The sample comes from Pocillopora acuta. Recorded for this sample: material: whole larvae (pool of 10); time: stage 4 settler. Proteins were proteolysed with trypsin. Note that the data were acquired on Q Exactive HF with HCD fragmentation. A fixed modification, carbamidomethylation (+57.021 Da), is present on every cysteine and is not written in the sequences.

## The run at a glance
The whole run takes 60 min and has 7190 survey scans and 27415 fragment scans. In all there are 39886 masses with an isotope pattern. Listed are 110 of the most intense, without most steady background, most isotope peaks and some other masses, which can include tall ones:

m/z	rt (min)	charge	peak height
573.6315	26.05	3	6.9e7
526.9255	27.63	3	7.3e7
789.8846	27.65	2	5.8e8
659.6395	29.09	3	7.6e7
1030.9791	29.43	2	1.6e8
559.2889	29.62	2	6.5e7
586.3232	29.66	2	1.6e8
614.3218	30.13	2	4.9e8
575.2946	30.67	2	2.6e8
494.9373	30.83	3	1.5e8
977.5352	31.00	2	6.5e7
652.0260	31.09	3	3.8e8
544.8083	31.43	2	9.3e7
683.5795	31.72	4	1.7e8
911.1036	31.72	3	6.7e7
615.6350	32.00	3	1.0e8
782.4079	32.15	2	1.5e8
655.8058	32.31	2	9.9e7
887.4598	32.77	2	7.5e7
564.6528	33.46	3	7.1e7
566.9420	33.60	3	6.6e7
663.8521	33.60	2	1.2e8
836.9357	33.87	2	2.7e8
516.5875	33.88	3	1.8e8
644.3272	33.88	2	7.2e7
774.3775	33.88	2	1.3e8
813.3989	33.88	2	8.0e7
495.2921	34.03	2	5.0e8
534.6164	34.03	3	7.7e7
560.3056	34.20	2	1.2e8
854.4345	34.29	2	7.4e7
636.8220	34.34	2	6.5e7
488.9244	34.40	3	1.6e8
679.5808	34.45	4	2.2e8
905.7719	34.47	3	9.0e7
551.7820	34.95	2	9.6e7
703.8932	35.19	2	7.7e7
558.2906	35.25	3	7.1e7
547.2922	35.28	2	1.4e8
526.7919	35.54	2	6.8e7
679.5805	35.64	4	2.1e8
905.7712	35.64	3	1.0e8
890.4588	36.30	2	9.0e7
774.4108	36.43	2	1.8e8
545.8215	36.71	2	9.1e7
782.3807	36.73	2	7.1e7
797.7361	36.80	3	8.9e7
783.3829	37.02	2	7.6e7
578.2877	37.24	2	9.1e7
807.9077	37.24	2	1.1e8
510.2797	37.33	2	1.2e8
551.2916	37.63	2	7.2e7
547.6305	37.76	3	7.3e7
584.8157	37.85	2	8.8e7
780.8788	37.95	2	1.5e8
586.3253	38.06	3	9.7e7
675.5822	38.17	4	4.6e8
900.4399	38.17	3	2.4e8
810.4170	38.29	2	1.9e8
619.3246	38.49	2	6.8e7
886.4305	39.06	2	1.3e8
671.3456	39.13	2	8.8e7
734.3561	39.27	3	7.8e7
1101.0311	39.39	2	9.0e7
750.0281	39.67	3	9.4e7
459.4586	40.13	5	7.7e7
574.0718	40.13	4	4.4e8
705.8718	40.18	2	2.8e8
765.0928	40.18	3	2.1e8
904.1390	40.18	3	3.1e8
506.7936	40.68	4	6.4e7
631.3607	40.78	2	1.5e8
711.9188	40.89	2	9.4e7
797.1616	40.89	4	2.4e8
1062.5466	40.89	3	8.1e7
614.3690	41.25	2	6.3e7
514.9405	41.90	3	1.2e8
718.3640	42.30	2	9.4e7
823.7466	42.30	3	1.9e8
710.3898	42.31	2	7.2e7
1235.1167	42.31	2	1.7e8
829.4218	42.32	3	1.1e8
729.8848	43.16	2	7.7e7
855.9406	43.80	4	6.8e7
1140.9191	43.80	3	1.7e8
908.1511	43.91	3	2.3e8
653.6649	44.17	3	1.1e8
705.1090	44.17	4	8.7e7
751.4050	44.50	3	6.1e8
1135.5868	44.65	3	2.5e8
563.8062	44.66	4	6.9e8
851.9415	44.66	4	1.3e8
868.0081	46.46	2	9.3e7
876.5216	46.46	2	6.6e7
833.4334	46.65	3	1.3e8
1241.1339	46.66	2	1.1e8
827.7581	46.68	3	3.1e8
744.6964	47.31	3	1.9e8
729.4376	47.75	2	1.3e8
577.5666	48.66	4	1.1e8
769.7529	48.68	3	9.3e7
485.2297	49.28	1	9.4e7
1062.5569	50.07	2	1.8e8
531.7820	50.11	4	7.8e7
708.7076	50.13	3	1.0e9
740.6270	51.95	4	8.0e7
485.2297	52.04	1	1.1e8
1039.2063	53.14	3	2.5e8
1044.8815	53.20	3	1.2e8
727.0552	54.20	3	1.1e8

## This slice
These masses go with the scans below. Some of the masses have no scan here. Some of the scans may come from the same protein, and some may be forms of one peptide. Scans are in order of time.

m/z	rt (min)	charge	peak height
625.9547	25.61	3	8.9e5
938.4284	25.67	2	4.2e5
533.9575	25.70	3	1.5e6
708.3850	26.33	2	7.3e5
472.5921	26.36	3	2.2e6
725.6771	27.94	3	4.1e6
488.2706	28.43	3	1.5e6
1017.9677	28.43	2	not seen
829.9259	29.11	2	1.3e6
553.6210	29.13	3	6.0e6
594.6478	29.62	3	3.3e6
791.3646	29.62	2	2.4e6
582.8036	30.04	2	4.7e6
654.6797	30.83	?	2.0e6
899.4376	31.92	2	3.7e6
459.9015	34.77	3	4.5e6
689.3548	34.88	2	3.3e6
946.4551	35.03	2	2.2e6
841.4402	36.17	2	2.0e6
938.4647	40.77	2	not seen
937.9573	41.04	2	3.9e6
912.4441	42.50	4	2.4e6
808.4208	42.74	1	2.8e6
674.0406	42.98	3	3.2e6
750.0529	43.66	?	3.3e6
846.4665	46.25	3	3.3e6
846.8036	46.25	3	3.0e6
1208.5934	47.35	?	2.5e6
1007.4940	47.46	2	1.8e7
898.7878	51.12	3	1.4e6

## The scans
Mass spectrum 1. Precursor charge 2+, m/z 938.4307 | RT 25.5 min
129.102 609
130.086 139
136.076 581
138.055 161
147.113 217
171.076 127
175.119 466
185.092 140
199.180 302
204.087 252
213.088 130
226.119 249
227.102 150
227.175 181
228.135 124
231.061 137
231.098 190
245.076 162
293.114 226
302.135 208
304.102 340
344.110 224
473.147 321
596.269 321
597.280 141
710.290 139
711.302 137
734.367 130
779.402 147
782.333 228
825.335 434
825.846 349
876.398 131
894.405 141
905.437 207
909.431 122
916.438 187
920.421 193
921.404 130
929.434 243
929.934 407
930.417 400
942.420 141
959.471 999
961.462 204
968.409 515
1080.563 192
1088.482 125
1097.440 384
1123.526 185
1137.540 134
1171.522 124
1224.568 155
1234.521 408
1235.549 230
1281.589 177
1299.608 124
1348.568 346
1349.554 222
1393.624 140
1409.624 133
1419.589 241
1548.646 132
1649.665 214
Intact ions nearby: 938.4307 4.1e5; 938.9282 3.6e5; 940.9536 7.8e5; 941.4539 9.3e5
Fragment assignments: 136.076 imm. Y; 175.119 y_1; 199.180 a_2; 227.175 b_2; 302.135 internal TEA; 596.269 y_4; 710.290 y_11 2+; 711.302 y_5; 779.402 b_7; 782.333 y_6; 825.335 y_13 2+; 929.434 p-H2O 2+; 929.934 p-NH3 2+; 968.409 y_7; 1097.440 y_8; 1234.521 y_9; 1348.568 y_10; 1409.624 b_12; 1419.589 y_11; 1548.646 y_12; 1649.665 y_13
Ranking:
1. LITEANHEWADEYER | 0.99

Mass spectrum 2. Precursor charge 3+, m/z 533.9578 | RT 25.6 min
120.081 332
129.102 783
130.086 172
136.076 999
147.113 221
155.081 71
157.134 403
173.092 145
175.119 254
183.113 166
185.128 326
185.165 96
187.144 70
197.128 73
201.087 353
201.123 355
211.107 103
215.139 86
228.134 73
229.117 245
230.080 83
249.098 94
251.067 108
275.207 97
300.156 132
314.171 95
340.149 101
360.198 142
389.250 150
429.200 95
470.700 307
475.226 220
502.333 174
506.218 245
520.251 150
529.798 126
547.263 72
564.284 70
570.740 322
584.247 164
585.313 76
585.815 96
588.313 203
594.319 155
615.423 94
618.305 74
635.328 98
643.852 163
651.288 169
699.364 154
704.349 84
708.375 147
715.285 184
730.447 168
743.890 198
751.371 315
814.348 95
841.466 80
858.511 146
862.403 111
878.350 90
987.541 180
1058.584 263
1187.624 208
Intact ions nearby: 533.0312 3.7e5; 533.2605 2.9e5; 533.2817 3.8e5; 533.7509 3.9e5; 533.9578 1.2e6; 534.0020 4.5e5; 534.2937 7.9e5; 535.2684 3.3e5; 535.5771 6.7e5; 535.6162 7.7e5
Fragment assignments: 129.102 y_1-H2O; 130.086 y_1-NH3; 147.113 y_1; 157.134 a_2; 185.128 b_2; 275.207 y_2; 300.156 internal AEV; 314.171 b_3; 389.250 y_3; 429.200 internal AEVE; 502.333 y_4; 529.798 y_9 2+; 585.313 y_10-H2O 2+; 585.815 y_10-H2O 2+ isotope; 594.319 y_10 2+; 615.423 y_5; 643.852 y_11 2+; 699.364 y_12-H2O 2+; 708.375 y_12 2+; 730.447 y_6; 743.890 y_13 2+; 841.466 y_7-NH3; 858.511 y_7; 987.541 y_8; 1058.584 y_9; 1187.624 y_10
Ranking:
1. IAEVEAEQDILNKK | 0.99

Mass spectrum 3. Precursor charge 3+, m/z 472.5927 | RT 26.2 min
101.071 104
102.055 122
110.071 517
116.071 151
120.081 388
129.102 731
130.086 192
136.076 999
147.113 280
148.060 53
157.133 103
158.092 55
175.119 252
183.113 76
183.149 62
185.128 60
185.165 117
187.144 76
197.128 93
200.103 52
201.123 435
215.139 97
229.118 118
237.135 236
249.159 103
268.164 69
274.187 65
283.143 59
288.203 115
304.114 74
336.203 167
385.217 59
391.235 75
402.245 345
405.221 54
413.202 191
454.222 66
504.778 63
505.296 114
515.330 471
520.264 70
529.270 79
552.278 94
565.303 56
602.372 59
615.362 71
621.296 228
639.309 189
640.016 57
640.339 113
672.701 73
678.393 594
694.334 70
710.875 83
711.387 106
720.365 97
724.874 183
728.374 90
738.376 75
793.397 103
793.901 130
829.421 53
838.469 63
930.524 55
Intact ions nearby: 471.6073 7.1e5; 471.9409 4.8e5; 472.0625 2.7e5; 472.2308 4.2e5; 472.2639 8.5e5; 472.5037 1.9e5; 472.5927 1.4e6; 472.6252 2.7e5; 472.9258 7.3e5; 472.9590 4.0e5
Fragment assignments: 101.071 imm. Q; 102.055 imm. E; 110.071 imm. H; 136.076 imm. Y; 158.092 y_1-NH3; 175.119 y_1; 237.135 b_2; 274.187 y_2; 304.114 internal SES; 336.203 b_3; 385.217 y_3-NH3; 402.245 y_3; 405.221 b_4-H2O; 515.330 y_4; 552.278 b_5; 621.296 b_6-H2O; 639.309 b_6; 678.393 y_5; 720.365 b_7-H2O; 738.376 b_7
Ranking:
1. VHVSESVYLQVR | 0.99

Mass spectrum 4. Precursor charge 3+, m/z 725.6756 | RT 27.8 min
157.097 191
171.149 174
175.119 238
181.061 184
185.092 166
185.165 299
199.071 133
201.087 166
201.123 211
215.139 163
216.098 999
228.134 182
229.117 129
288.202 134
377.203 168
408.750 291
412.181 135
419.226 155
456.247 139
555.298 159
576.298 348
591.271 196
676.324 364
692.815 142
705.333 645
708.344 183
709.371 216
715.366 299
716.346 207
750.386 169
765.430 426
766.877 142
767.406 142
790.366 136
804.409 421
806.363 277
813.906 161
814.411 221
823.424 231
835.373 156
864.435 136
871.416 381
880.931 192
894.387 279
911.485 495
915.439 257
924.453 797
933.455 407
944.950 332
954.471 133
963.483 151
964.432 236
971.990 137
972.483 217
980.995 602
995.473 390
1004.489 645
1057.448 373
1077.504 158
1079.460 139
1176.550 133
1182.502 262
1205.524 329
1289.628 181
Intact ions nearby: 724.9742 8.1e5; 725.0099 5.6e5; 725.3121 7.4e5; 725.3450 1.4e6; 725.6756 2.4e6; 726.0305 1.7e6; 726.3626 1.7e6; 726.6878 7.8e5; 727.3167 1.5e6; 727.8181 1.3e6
Fragment assignments: 157.097 a_2; 175.119 y_1; 185.092 b_2; 456.247 y_8 2+; 715.366 y_6; 790.366 b_7; 813.906 y_14 2+; 814.411 y_14 2+ isotope; 871.416 y_15 2+; 911.485 y_8; 944.950 y_16 2+; 995.473 y_17 2+
Ranking:
1. SPTFDEIDRSDPVAFHNAR with an M+1 precursor | 0.90

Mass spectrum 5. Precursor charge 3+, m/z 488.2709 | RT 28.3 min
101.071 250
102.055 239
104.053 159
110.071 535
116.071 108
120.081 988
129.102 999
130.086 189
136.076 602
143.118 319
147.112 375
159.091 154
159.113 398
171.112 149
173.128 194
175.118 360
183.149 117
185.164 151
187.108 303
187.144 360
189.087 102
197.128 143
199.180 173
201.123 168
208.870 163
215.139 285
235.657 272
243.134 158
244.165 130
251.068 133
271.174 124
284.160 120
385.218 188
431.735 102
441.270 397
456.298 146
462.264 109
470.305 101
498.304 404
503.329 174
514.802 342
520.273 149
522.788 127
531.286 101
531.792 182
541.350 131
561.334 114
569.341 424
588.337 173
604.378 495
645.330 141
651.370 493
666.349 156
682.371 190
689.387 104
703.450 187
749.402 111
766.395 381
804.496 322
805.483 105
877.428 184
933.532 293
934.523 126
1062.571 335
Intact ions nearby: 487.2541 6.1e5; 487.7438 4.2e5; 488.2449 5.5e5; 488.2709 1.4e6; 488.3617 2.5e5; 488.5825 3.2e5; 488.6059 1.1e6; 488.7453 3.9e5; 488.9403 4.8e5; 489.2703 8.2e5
Fragment assignments: 102.055 imm. E; 129.102 y_1-H2O; 130.086 y_1-NH3; 147.112 y_1; 159.113 a_2; 187.108 b_2; 503.329 y_4; 522.788 y_9-H2O 2+; 531.792 y_9 2+; 588.337 y_10 2+; 604.378 y_5; 682.371 y_12 2+; 703.450 y_6; 804.496 y_7; 933.532 y_8; 1062.571 y_9
Ranking:
1. VSTLEETVTSLRK | 0.90

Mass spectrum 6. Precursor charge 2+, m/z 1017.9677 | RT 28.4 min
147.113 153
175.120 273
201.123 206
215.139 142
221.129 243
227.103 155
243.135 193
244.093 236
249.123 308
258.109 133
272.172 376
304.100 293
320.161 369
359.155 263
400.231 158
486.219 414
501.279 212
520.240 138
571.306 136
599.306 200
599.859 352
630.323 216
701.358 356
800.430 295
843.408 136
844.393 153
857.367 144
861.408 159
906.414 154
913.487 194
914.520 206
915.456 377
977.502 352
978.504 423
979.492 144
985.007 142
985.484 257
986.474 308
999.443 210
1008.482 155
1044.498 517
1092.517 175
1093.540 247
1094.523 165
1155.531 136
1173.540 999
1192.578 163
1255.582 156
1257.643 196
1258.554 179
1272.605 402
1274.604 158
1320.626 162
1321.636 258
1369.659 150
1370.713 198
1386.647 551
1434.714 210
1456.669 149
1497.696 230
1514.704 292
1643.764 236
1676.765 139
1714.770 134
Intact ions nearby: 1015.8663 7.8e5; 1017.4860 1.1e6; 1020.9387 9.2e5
Fragment assignments: 175.120 y_1; 221.129 a_2; 249.123 b_2; 258.109 internal EQ; 272.172 y_2; 320.161 b_3; 359.155 internal ETQ; 400.231 y_3; 501.279 y_4; 520.240 b_5; 630.323 y_5; 701.358 y_6; 800.430 y_7; 843.408 b_8-H2O; 844.393 b_8-NH3; 861.408 b_8; 915.456 y_8; 1008.482 p-H2O 2+; 1044.498 y_9; 1155.531 y_10-H2O; 1173.540 y_10; 1255.582 y_11-NH3; 1272.605 y_11; 1386.647 y_12; 1497.696 y_13-NH3; 1514.704 y_13; 1643.764 y_14; 1714.770 y_15
Ranking:
1. TFAAEQNVEEDVAETQPR with an M+1 precursor | 0.99

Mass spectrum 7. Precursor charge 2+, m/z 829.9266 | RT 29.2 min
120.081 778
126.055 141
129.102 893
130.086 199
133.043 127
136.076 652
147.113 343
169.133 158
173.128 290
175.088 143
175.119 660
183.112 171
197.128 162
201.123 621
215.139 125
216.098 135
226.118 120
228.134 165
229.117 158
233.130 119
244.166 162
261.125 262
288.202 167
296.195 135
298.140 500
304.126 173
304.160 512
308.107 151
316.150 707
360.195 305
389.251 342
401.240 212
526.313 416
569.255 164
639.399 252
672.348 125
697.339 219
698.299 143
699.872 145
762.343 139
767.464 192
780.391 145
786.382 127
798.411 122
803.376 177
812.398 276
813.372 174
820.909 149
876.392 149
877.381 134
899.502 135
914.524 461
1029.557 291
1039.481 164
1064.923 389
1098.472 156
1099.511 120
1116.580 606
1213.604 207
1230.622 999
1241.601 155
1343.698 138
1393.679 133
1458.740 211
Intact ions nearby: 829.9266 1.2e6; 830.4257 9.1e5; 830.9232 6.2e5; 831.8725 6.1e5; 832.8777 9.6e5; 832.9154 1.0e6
Fragment assignments: 120.081 imm. F; 173.128 a_2; 175.119 y_1; 183.112 b_2-H2O; 197.128 internal TI-H2O; 201.123 b_2; 215.139 internal TI; 228.134 internal IN; 229.117 internal DI; 288.202 y_2; 298.140 b_3-H2O; 316.150 b_3; 389.251 y_3; 526.313 y_4; 639.399 y_5; 672.348 y_11 2+; 767.464 y_6; 780.391 y_13 2+; 820.909 p-H2O 2+; 914.524 y_7; 1029.557 y_8; 1116.580 y_9; 1213.604 y_10-NH3; 1230.622 y_10; 1343.698 y_11; 1458.740 y_12
Ranking:
1. VTDINSDFQLHTIR | 0.99

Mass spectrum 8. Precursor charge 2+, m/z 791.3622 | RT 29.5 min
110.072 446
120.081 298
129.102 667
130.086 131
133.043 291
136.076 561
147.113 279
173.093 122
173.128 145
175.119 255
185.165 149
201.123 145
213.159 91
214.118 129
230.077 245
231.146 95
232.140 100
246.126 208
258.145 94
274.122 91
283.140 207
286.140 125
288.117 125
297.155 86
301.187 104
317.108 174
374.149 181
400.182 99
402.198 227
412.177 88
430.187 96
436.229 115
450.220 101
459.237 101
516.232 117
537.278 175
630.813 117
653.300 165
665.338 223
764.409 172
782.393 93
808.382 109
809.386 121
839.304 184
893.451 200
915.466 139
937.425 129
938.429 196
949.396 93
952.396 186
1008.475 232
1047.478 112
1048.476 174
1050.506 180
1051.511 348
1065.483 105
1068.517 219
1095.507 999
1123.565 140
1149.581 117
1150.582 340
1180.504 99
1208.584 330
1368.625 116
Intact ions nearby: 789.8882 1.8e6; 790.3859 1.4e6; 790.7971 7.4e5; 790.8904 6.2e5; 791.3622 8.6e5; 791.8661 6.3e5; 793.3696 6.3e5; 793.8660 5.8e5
Fragment assignments: 120.081 imm. F; 133.043 imm. C(cam); 175.119 y_1; 214.118 b_3; 232.140 y_2; 374.149 b_4; 436.229 y_4; 537.278 y_5; 665.338 y_6; 764.409 y_7; 893.451 y_8; 1008.475 y_9; 1095.507 y_10; 1208.584 y_11; 1368.625 y_12
Ranking:
1. GGVCISDEVQTGFGR | 0.90

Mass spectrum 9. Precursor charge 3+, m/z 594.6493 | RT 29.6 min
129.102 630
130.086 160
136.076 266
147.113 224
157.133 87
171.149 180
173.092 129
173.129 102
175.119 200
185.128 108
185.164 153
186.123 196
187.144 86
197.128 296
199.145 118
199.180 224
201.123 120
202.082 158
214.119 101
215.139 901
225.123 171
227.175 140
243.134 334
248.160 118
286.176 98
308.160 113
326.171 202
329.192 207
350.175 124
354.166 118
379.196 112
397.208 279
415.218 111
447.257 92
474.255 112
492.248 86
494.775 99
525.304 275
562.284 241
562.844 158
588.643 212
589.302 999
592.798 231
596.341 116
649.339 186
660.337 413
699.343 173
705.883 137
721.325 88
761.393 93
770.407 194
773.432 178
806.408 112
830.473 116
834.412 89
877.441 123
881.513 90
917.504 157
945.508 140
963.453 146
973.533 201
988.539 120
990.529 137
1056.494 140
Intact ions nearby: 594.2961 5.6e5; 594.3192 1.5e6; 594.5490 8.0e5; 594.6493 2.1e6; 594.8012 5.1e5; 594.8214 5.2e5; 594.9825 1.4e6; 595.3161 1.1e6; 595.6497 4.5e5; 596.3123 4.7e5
Fragment assignments: 129.102 y_1-H2O; 130.086 y_1-NH3; 147.113 y_1; 215.139 a_2; 225.123 b_2-H2O; 243.134 b_2; 248.160 y_2; 350.175 y_6 2+; 354.166 b_3-H2O; 447.257 y_4; 562.284 y_5; 588.643 p-H2O 3+; 592.798 y_10 2+; 649.339 y_11 2+; 699.343 y_6; 705.883 y_12 2+; 761.393 y_13-H2O 2+; 770.407 y_13 2+; 1056.494 y_9
Ranking:
1. ELELLKDELHDAQTK | 0.99

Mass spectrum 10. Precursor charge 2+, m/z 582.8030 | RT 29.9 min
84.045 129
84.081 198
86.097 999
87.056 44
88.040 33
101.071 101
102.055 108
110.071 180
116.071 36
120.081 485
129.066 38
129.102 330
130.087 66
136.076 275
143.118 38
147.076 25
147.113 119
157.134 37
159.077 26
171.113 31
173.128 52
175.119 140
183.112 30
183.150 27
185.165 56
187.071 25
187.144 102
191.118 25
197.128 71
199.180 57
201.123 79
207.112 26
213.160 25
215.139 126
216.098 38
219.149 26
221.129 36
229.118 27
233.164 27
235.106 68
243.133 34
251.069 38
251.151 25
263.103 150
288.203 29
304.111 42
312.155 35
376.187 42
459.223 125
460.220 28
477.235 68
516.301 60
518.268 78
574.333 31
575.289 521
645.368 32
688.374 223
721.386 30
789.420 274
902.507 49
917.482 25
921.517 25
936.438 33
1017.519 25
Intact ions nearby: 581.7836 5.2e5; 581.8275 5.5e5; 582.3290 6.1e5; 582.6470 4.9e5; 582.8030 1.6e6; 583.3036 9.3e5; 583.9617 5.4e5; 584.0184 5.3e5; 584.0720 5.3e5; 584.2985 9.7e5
Fragment assignments: none made
Ranking: unassigned

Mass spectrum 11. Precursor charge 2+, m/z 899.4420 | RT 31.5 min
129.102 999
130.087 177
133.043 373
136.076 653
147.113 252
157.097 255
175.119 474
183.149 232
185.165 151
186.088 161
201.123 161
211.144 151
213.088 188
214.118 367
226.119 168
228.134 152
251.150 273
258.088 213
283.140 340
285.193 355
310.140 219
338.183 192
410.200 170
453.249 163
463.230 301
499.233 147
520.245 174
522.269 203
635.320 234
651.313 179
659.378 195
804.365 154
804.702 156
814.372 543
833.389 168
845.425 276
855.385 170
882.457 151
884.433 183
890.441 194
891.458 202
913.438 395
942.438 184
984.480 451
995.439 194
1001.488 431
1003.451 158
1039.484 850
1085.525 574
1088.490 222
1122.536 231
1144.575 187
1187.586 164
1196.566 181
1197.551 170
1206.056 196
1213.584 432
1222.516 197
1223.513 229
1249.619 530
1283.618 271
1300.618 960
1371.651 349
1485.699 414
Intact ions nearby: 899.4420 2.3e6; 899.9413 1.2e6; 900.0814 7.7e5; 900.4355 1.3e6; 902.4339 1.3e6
Fragment assignments: 129.102 a_2; 136.076 imm. Y; 157.097 b_2; 175.119 y_1; 186.088 internal NA; 214.118 b_3; 410.200 b_5-NH3; 522.269 y_4; 651.313 y_5; 814.372 y_6; 890.441 p-H2O 2+; 913.438 y_7; 984.480 y_8; 1085.525 y_9; 1196.566 y_10-NH3; 1213.584 y_10; 1300.618 y_11; 1371.651 y_12; 1485.699 y_13
Ranking:
1. VGGVNASQTAVYEEFAR | 0.99

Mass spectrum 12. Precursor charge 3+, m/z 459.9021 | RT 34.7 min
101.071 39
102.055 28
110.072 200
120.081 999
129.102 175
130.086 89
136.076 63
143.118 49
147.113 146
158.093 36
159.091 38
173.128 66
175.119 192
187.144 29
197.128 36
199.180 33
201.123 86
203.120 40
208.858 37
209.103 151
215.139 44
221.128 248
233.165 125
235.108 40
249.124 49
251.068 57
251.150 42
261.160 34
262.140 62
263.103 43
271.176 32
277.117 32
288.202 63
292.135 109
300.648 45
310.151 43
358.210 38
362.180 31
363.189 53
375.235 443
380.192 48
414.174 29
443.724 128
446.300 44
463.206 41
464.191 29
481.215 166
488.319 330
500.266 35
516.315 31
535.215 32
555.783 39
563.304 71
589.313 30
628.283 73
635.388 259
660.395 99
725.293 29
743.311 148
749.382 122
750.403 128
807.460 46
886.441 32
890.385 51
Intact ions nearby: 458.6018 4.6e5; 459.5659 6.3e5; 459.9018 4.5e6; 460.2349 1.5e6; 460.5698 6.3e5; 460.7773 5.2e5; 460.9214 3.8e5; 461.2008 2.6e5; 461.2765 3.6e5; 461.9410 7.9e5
Fragment assignments: 110.072 imm. H; 120.081 imm. F; 158.093 y_1-NH3; 173.128 internal LS-CO; 175.119 y_1; 201.123 internal LS; 209.103 b_2; 233.165 internal FL-CO; 235.108 internal FD-CO; 261.160 internal FL; 263.103 internal FD; 271.176 y_2-NH3; 288.202 y_2; 310.151 b_3; 358.210 y_3-NH3; 375.235 y_3; 463.206 b_5-H2O; 464.191 b_5-NH3; 481.215 b_5; 488.319 y_4; 628.283 b_6; 635.388 y_5; 725.293 b_7-H2O; 743.311 b_7; 890.385 b_8
Ranking:
1. AHTGNFDFLSLR | 0.99

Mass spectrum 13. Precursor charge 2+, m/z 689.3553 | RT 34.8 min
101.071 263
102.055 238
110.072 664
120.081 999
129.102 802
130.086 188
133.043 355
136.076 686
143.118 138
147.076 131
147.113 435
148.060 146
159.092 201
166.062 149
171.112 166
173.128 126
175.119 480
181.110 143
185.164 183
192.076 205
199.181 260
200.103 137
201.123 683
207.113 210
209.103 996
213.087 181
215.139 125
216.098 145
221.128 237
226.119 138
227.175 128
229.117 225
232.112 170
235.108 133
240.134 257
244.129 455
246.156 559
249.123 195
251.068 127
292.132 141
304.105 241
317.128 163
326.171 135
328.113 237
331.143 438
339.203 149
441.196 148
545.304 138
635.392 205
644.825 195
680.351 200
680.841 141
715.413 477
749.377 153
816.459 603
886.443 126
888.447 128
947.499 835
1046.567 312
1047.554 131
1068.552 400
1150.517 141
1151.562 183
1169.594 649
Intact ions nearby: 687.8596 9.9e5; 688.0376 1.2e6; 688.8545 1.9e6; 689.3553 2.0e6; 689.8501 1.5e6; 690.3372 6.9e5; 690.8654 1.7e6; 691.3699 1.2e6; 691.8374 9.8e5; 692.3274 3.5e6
Fragment assignments: 133.043 imm. C(cam); 143.118 a_2; 171.112 b_2; 175.119 y_1; 246.156 y_2; 317.128 internal GCV; 331.143 b_3; 545.304 y_5; 715.413 y_7; 816.459 y_8; 947.499 y_9; 1046.567 y_10
Ranking:
1. IGCVMTGLIADAR with an M+1 precursor | 0.90

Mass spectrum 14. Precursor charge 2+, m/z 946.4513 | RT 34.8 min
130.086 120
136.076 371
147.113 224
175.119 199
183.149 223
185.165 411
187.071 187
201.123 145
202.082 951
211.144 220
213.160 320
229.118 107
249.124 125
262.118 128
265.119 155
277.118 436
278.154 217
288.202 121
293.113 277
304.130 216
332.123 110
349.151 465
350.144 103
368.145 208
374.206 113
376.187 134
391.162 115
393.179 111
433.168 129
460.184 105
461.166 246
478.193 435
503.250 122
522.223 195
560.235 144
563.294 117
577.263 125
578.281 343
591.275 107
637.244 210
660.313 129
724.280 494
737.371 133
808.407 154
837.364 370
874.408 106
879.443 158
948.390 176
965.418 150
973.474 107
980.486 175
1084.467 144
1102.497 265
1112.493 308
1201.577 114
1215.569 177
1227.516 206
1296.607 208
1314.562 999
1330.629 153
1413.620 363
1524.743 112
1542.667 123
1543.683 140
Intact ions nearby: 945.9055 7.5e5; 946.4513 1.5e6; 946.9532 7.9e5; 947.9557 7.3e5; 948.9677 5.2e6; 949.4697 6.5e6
Fragment assignments: 175.119 y_1; 262.118 b_2; 288.202 y_2; 332.123 b_3-NH3; 349.151 b_3; 660.313 y_5; 874.408 y_7; 973.474 y_8; 1201.577 y_10; 1330.629 y_11
Ranking:
1. NFSNVEVEVVDCPDLR | 0.90

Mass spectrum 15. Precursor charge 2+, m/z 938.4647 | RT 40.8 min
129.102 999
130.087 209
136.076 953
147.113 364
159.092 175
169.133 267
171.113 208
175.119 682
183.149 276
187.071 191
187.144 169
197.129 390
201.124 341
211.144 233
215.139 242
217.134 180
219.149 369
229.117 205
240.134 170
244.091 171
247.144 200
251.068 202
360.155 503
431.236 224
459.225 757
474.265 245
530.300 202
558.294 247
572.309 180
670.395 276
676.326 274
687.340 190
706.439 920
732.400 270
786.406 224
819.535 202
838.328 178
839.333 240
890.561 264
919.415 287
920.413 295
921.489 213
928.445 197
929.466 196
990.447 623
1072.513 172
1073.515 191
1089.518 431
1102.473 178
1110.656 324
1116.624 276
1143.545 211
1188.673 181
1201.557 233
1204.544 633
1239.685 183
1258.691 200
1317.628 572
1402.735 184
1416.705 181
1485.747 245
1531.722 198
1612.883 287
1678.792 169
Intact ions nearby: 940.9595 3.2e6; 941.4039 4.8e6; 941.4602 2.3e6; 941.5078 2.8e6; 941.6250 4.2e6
Fragment assignments: 169.133 a_2; 175.119 y_1; 197.129 b_2; 360.155 internal PFD; 459.225 b_4; 474.265 y_4; 530.300 a_5; 558.294 b_5; 572.309 internal PFDVI; 676.326 y_6; 687.340 internal PFDVID; 786.406 b_7; 919.415 y_8; 920.413 y_8 isotope; 990.447 y_9; 1089.518 y_10; 1204.544 y_11; 1317.628 y_12; 1416.705 y_13; 1531.722 y_14; 1678.792 y_15
Ranking:
1. VPFDVIDVAQDSDALDR with an M+1 precursor | 0.99

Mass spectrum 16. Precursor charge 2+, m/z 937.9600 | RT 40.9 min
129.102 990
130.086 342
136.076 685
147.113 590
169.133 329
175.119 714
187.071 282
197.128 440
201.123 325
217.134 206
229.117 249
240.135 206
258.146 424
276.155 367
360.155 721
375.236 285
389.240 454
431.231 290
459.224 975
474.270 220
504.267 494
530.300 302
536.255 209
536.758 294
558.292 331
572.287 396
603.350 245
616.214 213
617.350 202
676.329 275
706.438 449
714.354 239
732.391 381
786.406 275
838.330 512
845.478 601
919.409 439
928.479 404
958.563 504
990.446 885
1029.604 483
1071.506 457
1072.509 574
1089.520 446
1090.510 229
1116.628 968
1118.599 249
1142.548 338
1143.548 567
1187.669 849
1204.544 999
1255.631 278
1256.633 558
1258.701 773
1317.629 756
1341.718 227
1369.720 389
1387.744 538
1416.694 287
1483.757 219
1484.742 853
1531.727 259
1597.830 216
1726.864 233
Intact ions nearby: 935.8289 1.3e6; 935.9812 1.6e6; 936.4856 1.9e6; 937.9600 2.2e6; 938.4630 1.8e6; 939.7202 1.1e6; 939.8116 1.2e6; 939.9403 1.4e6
Fragment assignments: 169.133 a_2; 175.119 y_1; 197.128 b_2; 360.155 internal PFD; 431.231 a_4; 459.224 b_4; 474.270 y_4; 530.300 a_5; 536.255 y_10-H2O 2+; 558.292 b_5; 676.329 y_6; 786.406 b_7; 919.409 y_8; 990.446 y_9; 1071.506 y_10-H2O; 1072.509 y_10-H2O isotope; 1089.520 y_10; 1204.544 y_11; 1317.629 y_12; 1416.694 y_13; 1531.727 y_14
Ranking:
1. VPFDVIDVAQDSDALDR | 0.99
Likely also present: NRLNSELEDALIDLEK (2+), giving 147.113 y_1; 276.155 y_2; 389.240 y_3; 504.267 y_4; 617.350 y_5; 714.354 b_6; 1142.548 b_10; 1255.631 b_11

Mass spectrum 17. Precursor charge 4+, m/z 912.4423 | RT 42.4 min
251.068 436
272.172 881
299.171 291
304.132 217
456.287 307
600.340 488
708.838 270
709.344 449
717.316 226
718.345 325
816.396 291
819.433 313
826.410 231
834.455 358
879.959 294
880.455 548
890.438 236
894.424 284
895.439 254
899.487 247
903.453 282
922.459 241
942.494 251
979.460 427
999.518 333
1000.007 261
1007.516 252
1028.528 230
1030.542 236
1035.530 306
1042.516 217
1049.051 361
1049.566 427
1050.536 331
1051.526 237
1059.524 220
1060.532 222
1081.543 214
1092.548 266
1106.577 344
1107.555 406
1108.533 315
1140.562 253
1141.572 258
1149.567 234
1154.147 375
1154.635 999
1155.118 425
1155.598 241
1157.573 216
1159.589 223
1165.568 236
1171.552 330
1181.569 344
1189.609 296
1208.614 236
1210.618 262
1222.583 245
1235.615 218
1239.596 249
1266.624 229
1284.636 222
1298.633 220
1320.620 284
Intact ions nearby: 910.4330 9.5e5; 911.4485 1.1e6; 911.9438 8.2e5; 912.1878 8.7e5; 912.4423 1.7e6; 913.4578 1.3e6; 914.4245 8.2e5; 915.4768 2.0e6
Fragment assignments: 299.171 b_3; 600.340 y_5; 834.455 y_14 2+; 899.487 y_8; 942.494 y_16 2+; 999.518 y_17 2+; 1028.528 y_9; 1042.516 b_9; 1107.555 y_19 2+; 1171.552 b_10; 1266.624 b_11-H2O; 1284.636 b_11
Ranking:
1. INALEKEEDELM[Oxidation]DTNTDLREQLEDLAPQVEK with an M+2 precursor | 0.60
2. INALEKEEDELM[Oxidation]DTN[Deamidated]TDLREQLEDLAPQVEK with an M+1 precursor | 0.30

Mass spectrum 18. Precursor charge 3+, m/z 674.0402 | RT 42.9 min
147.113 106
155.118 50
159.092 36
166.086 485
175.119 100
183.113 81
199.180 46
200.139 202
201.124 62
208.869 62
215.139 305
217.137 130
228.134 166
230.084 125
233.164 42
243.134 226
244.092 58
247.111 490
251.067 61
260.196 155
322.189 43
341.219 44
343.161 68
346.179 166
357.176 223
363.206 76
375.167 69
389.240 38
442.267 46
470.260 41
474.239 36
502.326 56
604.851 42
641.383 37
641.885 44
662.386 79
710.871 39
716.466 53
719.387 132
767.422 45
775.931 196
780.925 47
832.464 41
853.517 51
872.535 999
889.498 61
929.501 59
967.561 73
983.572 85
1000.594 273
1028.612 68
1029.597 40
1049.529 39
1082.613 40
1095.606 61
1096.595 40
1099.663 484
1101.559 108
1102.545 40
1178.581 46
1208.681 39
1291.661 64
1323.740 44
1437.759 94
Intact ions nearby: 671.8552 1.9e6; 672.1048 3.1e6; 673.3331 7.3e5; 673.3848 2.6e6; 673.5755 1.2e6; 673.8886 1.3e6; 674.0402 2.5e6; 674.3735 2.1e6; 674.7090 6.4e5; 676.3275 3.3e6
Fragment assignments: 147.113 y_1; 215.139 a_2; 243.134 b_2; 260.196 y_2; 341.219 internal NII; 343.161 internal IND; 357.176 b_3; 389.240 y_3; 442.267 a_4; 470.260 b_4; 502.326 y_4; 604.851 y_10 2+; 710.871 y_12-NH3 2+; 716.466 y_6; 719.387 y_12 2+; 767.422 y_13-NH3 2+; 775.931 y_13 2+; 832.464 y_14 2+; 853.517 y_7; 889.498 y_15 2+; 967.561 y_8; 1095.606 y_9; 1208.681 y_10; 1323.740 y_11; 1437.759 y_12
Ranking:
1. LENIINDLQNHTILELK | 0.99
Likely also present: VM[Oxidation]VQPINLIFR (2+), giving 175.119 y_1; 247.111 b_2; 322.189 y_2; 346.179 b_3; 474.239 b_4; 872.535 y_7; 1000.594 y_8; 1099.663 y_9

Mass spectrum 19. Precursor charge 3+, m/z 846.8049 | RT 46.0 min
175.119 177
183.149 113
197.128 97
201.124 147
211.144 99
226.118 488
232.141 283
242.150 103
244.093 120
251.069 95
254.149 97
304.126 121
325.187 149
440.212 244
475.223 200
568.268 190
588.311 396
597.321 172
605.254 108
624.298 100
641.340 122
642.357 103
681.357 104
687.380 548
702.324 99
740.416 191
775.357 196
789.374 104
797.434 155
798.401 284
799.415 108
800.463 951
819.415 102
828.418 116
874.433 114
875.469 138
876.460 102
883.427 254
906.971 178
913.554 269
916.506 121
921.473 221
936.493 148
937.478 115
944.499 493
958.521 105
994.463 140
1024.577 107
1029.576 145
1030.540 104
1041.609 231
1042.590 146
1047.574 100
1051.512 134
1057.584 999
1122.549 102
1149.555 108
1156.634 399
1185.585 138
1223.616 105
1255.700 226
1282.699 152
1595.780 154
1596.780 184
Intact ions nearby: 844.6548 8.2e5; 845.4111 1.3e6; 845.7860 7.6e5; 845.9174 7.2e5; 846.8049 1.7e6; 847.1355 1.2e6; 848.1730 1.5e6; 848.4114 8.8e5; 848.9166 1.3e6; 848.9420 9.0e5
Fragment assignments: 175.119 y_1; 183.149 internal LP-CO; 201.124 internal VT; 211.144 internal LP; 226.118 internal PQ; 232.141 y_2; 242.150 internal QI; 244.093 internal DQ; 325.187 internal PQV; 440.212 internal PQVD; 475.223 y_4; 588.311 y_5; 641.340 b_6; 681.357 internal PQVDQI; 687.380 y_6; 740.416 b_7; 797.434 b_8; 800.463 y_7; 913.554 y_8; 916.506 a_9; 944.499 b_9; 1024.577 y_9-NH3; 1041.609 y_9; 1057.584 b_10; 1156.634 y_10; 1255.700 y_11; 1282.699 b_12
Ranking:
1. VFVTHGVGFLPQVDQIIVLQDGR with an M+1 precursor | 0.99

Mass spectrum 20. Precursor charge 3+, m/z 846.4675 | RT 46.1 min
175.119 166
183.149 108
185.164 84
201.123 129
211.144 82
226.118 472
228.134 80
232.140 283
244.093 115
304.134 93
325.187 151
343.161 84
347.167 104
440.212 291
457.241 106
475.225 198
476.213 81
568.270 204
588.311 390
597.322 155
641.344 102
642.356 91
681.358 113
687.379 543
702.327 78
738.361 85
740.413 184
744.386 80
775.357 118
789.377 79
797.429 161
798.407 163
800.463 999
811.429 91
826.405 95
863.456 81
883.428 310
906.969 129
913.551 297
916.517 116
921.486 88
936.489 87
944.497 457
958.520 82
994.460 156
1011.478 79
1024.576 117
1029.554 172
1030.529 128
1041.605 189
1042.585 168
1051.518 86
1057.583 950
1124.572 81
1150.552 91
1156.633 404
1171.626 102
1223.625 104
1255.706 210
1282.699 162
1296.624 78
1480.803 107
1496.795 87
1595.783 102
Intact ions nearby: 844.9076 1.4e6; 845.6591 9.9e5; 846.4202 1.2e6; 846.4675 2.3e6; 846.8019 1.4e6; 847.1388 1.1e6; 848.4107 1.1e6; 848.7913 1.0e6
Fragment assignments: 175.119 y_1; 183.149 internal LP-CO; 201.123 internal VT; 211.144 internal LP; 226.118 internal PQ; 228.134 internal QV; 232.140 y_2; 244.093 internal DQ; 325.187 internal PQV; 343.161 internal QVD; 347.167 y_3; 440.212 internal PQVD; 475.225 y_4; 568.270 internal PQVDQ; 588.311 y_5; 641.344 b_6; 681.358 internal PQVDQI; 687.379 y_6; 740.413 b_7; 797.429 b_8; 800.463 y_7; 913.551 y_8; 944.497 b_9; 1024.576 y_9-NH3; 1041.605 y_9; 1057.583 b_10; 1156.633 y_10; 1255.706 y_11; 1282.699 b_12; 1480.803 y_13; 1496.795 b_14
Ranking:
1. VFVTHGVGFLPQVDQIIVLQDGR | 0.99

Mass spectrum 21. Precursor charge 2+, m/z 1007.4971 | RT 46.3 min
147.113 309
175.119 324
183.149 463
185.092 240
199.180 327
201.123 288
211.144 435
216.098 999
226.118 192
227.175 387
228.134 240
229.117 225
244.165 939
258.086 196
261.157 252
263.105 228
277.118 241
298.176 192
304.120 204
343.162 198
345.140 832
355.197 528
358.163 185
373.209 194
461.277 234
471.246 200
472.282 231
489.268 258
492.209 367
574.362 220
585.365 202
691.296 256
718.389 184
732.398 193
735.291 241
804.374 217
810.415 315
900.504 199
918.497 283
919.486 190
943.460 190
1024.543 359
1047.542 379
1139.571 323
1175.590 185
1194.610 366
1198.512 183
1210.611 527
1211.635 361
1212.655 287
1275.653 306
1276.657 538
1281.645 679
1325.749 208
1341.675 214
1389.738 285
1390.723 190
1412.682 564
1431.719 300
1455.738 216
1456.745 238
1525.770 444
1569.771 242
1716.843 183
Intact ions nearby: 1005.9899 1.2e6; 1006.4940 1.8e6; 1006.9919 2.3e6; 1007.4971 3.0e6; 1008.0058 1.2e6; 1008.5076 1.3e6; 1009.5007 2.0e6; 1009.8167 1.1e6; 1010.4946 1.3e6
Fragment assignments: 175.119 y_1; 185.092 b_2; 298.176 b_3; 718.389 y_7; 900.504 y_9-H2O; 918.497 y_9; 1047.542 y_10; 1194.610 y_11; 1341.675 y_12; 1455.738 y_13; 1456.745 y_13 isotope; 1569.771 y_14; 1716.843 y_15
Ranking:
1. SPIFNNFFESINGASTIR | 0.90
Likely also present: FDGGILMAADTLGSYGSLAR (2+), giving 263.105 b_2; 810.415 y_8; 1024.543 y_10; 1139.571 y_11; 1210.611 y_12; 1281.645 y_13; 1412.682 y_14; 1525.770 y_15

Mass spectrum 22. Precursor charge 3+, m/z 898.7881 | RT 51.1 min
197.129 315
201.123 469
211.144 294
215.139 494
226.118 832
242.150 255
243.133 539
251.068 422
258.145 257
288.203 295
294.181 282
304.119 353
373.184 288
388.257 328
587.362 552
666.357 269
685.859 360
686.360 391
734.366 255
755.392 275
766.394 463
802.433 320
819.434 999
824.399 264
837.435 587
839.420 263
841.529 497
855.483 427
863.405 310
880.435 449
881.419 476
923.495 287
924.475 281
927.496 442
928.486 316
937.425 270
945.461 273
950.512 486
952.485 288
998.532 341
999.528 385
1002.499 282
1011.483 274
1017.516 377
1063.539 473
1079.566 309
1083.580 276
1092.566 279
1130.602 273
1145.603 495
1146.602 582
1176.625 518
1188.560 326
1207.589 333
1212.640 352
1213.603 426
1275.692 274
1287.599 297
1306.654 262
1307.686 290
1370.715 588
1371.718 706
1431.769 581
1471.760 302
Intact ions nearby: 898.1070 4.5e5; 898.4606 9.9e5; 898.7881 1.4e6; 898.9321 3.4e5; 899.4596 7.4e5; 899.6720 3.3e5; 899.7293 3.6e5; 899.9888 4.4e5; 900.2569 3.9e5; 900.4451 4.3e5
Fragment assignments: 215.139 a_2; 243.133 b_2; 258.145 y_2-NH3; 388.257 y_3; 666.357 b_6-H2O; 755.392 b_7; 766.394 y_6; 824.399 b_8-H2O; 837.435 y_7; 923.495 b_9-H2O; 924.475 b_9-NH3; 950.512 y_8; 1079.566 y_9
Ranking:
1. ELIEQAASVISEENTELACAFIQK with an M+1 precursor | 0.90

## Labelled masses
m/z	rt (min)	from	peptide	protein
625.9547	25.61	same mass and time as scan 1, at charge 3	LITEANHEWADEYER	Nucleoprotein TPR/MLP1 domain-containing protein (A0AAU9WNU8)
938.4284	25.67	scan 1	LITEANHEWADEYER	Nucleoprotein TPR/MLP1 domain-containing protein (A0AAU9WNU8)
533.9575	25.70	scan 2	IAEVEAEQDILNKK	Nucleoprotein TPR/MLP1 domain-containing protein (A0AAU9WNU8)
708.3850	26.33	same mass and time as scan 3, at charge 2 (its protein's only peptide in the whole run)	VHVSESVYLQVR	ZP domain-containing protein (A0A3M6U3B4) (rests on one peptide)
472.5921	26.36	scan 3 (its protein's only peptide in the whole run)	VHVSESVYLQVR	ZP domain-containing protein (A0A3M6U3B4) (rests on one peptide)
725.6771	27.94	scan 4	SPTFDEIDRSDPVAFHNAR with an M+1 precursor	-
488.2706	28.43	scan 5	VSTLEETVTSLRK	Nucleoprotein TPR/MLP1 domain-containing protein (A0AAU9WNU8)
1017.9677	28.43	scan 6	TFAAEQNVEEDVAETQPR with an M+1 precursor	ABC-type glutathione-S-conjugate transporter (A0AAU9WNP5)
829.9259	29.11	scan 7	VTDINSDFQLHTIR	Protein DD3-3 (A0A3M6V8M6)
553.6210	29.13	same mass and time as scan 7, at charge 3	VTDINSDFQLHTIR	Protein DD3-3 (A0A3M6V8M6)
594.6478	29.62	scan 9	ELELLKDELHDAQTK	Nucleoprotein TPR/MLP1 domain-containing protein (A0AAU9WNU8)
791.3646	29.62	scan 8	GGVCISDEVQTGFGR	Alanine--glyoxylate aminotransferase 2, mitochondrial (A0AAU9X5I7)
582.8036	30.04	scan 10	unlabelled	-
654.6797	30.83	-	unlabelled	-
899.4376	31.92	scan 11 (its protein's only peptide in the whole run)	VGGVNASQTAVYEEFAR	CCR4-NOT transcription complex subunit 1 (A0A3M6T4M6) (rests on one peptide)
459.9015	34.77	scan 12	AHTGNFDFLSLR	Alanine--glyoxylate aminotransferase 2, mitochondrial (A0AAU9X5I7)
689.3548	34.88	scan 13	IGCVMTGLIADAR with an M+1 precursor	-
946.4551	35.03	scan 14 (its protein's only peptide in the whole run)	NFSNVEVEVVDCPDLR	DUF1907 domain-containing protein (A0A3M6V146) (rests on one peptide)
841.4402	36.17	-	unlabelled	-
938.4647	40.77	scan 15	VPFDVIDVAQDSDALDR with an M+1 precursor	Uncharacterized protein (A0A3M6V1Z7)
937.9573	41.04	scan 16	VPFDVIDVAQDSDALDR	Uncharacterized protein (A0A3M6V1Z7)
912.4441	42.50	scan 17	INALEKEEDELM[Oxidation]DTNTDLREQLEDLAPQVEK with an M+2 precursor (uncertain)	Nucleoprotein TPR/MLP1 domain-containing protein (A0AAU9WNU8)
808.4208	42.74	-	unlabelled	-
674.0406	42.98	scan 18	LENIINDLQNHTILELK	Nucleoprotein TPR/MLP1 domain-containing protein (A0AAU9WNU8)
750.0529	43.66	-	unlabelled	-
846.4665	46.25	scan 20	VFVTHGVGFLPQVDQIIVLQDGR	ABC-type glutathione-S-conjugate transporter (A0AAU9WNP5)
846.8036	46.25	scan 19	VFVTHGVGFLPQVDQIIVLQDGR with an M+1 precursor	ABC-type glutathione-S-conjugate transporter (A0AAU9WNP5)
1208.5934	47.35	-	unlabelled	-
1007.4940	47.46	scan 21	SPIFNNFFESINGASTIR	ABC-type glutathione-S-conjugate transporter (A0AAU9WNP5)
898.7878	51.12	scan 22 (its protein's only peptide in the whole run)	ELIEQAASVISEENTELACAFIQK with an M+1 precursor	CCR4-NOT transcription complex subunit 1 (A0A3M6T4M6) (rests on one peptide)

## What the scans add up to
- Scans 1, 2, 5, 9, 17 and 18: 6 peptides of Nucleoprotein TPR/MLP1 domain-containing protein (PMEA_00008111, A0AAU9WNU8, Pocillopora meandrina). These scans cover residues 31-45, 148-164, 751-781, 989-1001, 1490-1504 and 2629-2642 of its 2857 residues.
- Scans 6, 19, 20 and 21: 3 peptides of ABC-type glutathione-S-conjugate transporter (PMEA_00008168, A0AAU9WNP5, Pocillopora meandrina). These scans cover residues 901-923, 946-963 and 1241-1258 of its 1623 residues.
- Scans 8 and 12: 2 peptides of Alanine--glyoxylate aminotransferase 2, mitochondrial (PMEA_00018167, A0AAU9X5I7, Pocillopora meandrina). These scans cover residues 182-193 and 313-327 of its 511 residues.
- Scans 11 and 22: 2 peptides of CCR4-NOT transcription complex subunit 1 (pdam_00019776, A0A3M6T4M6, Pocillopora damicornis). These scans cover residues 1549-1572 and 1624-1640 of its 2488 residues.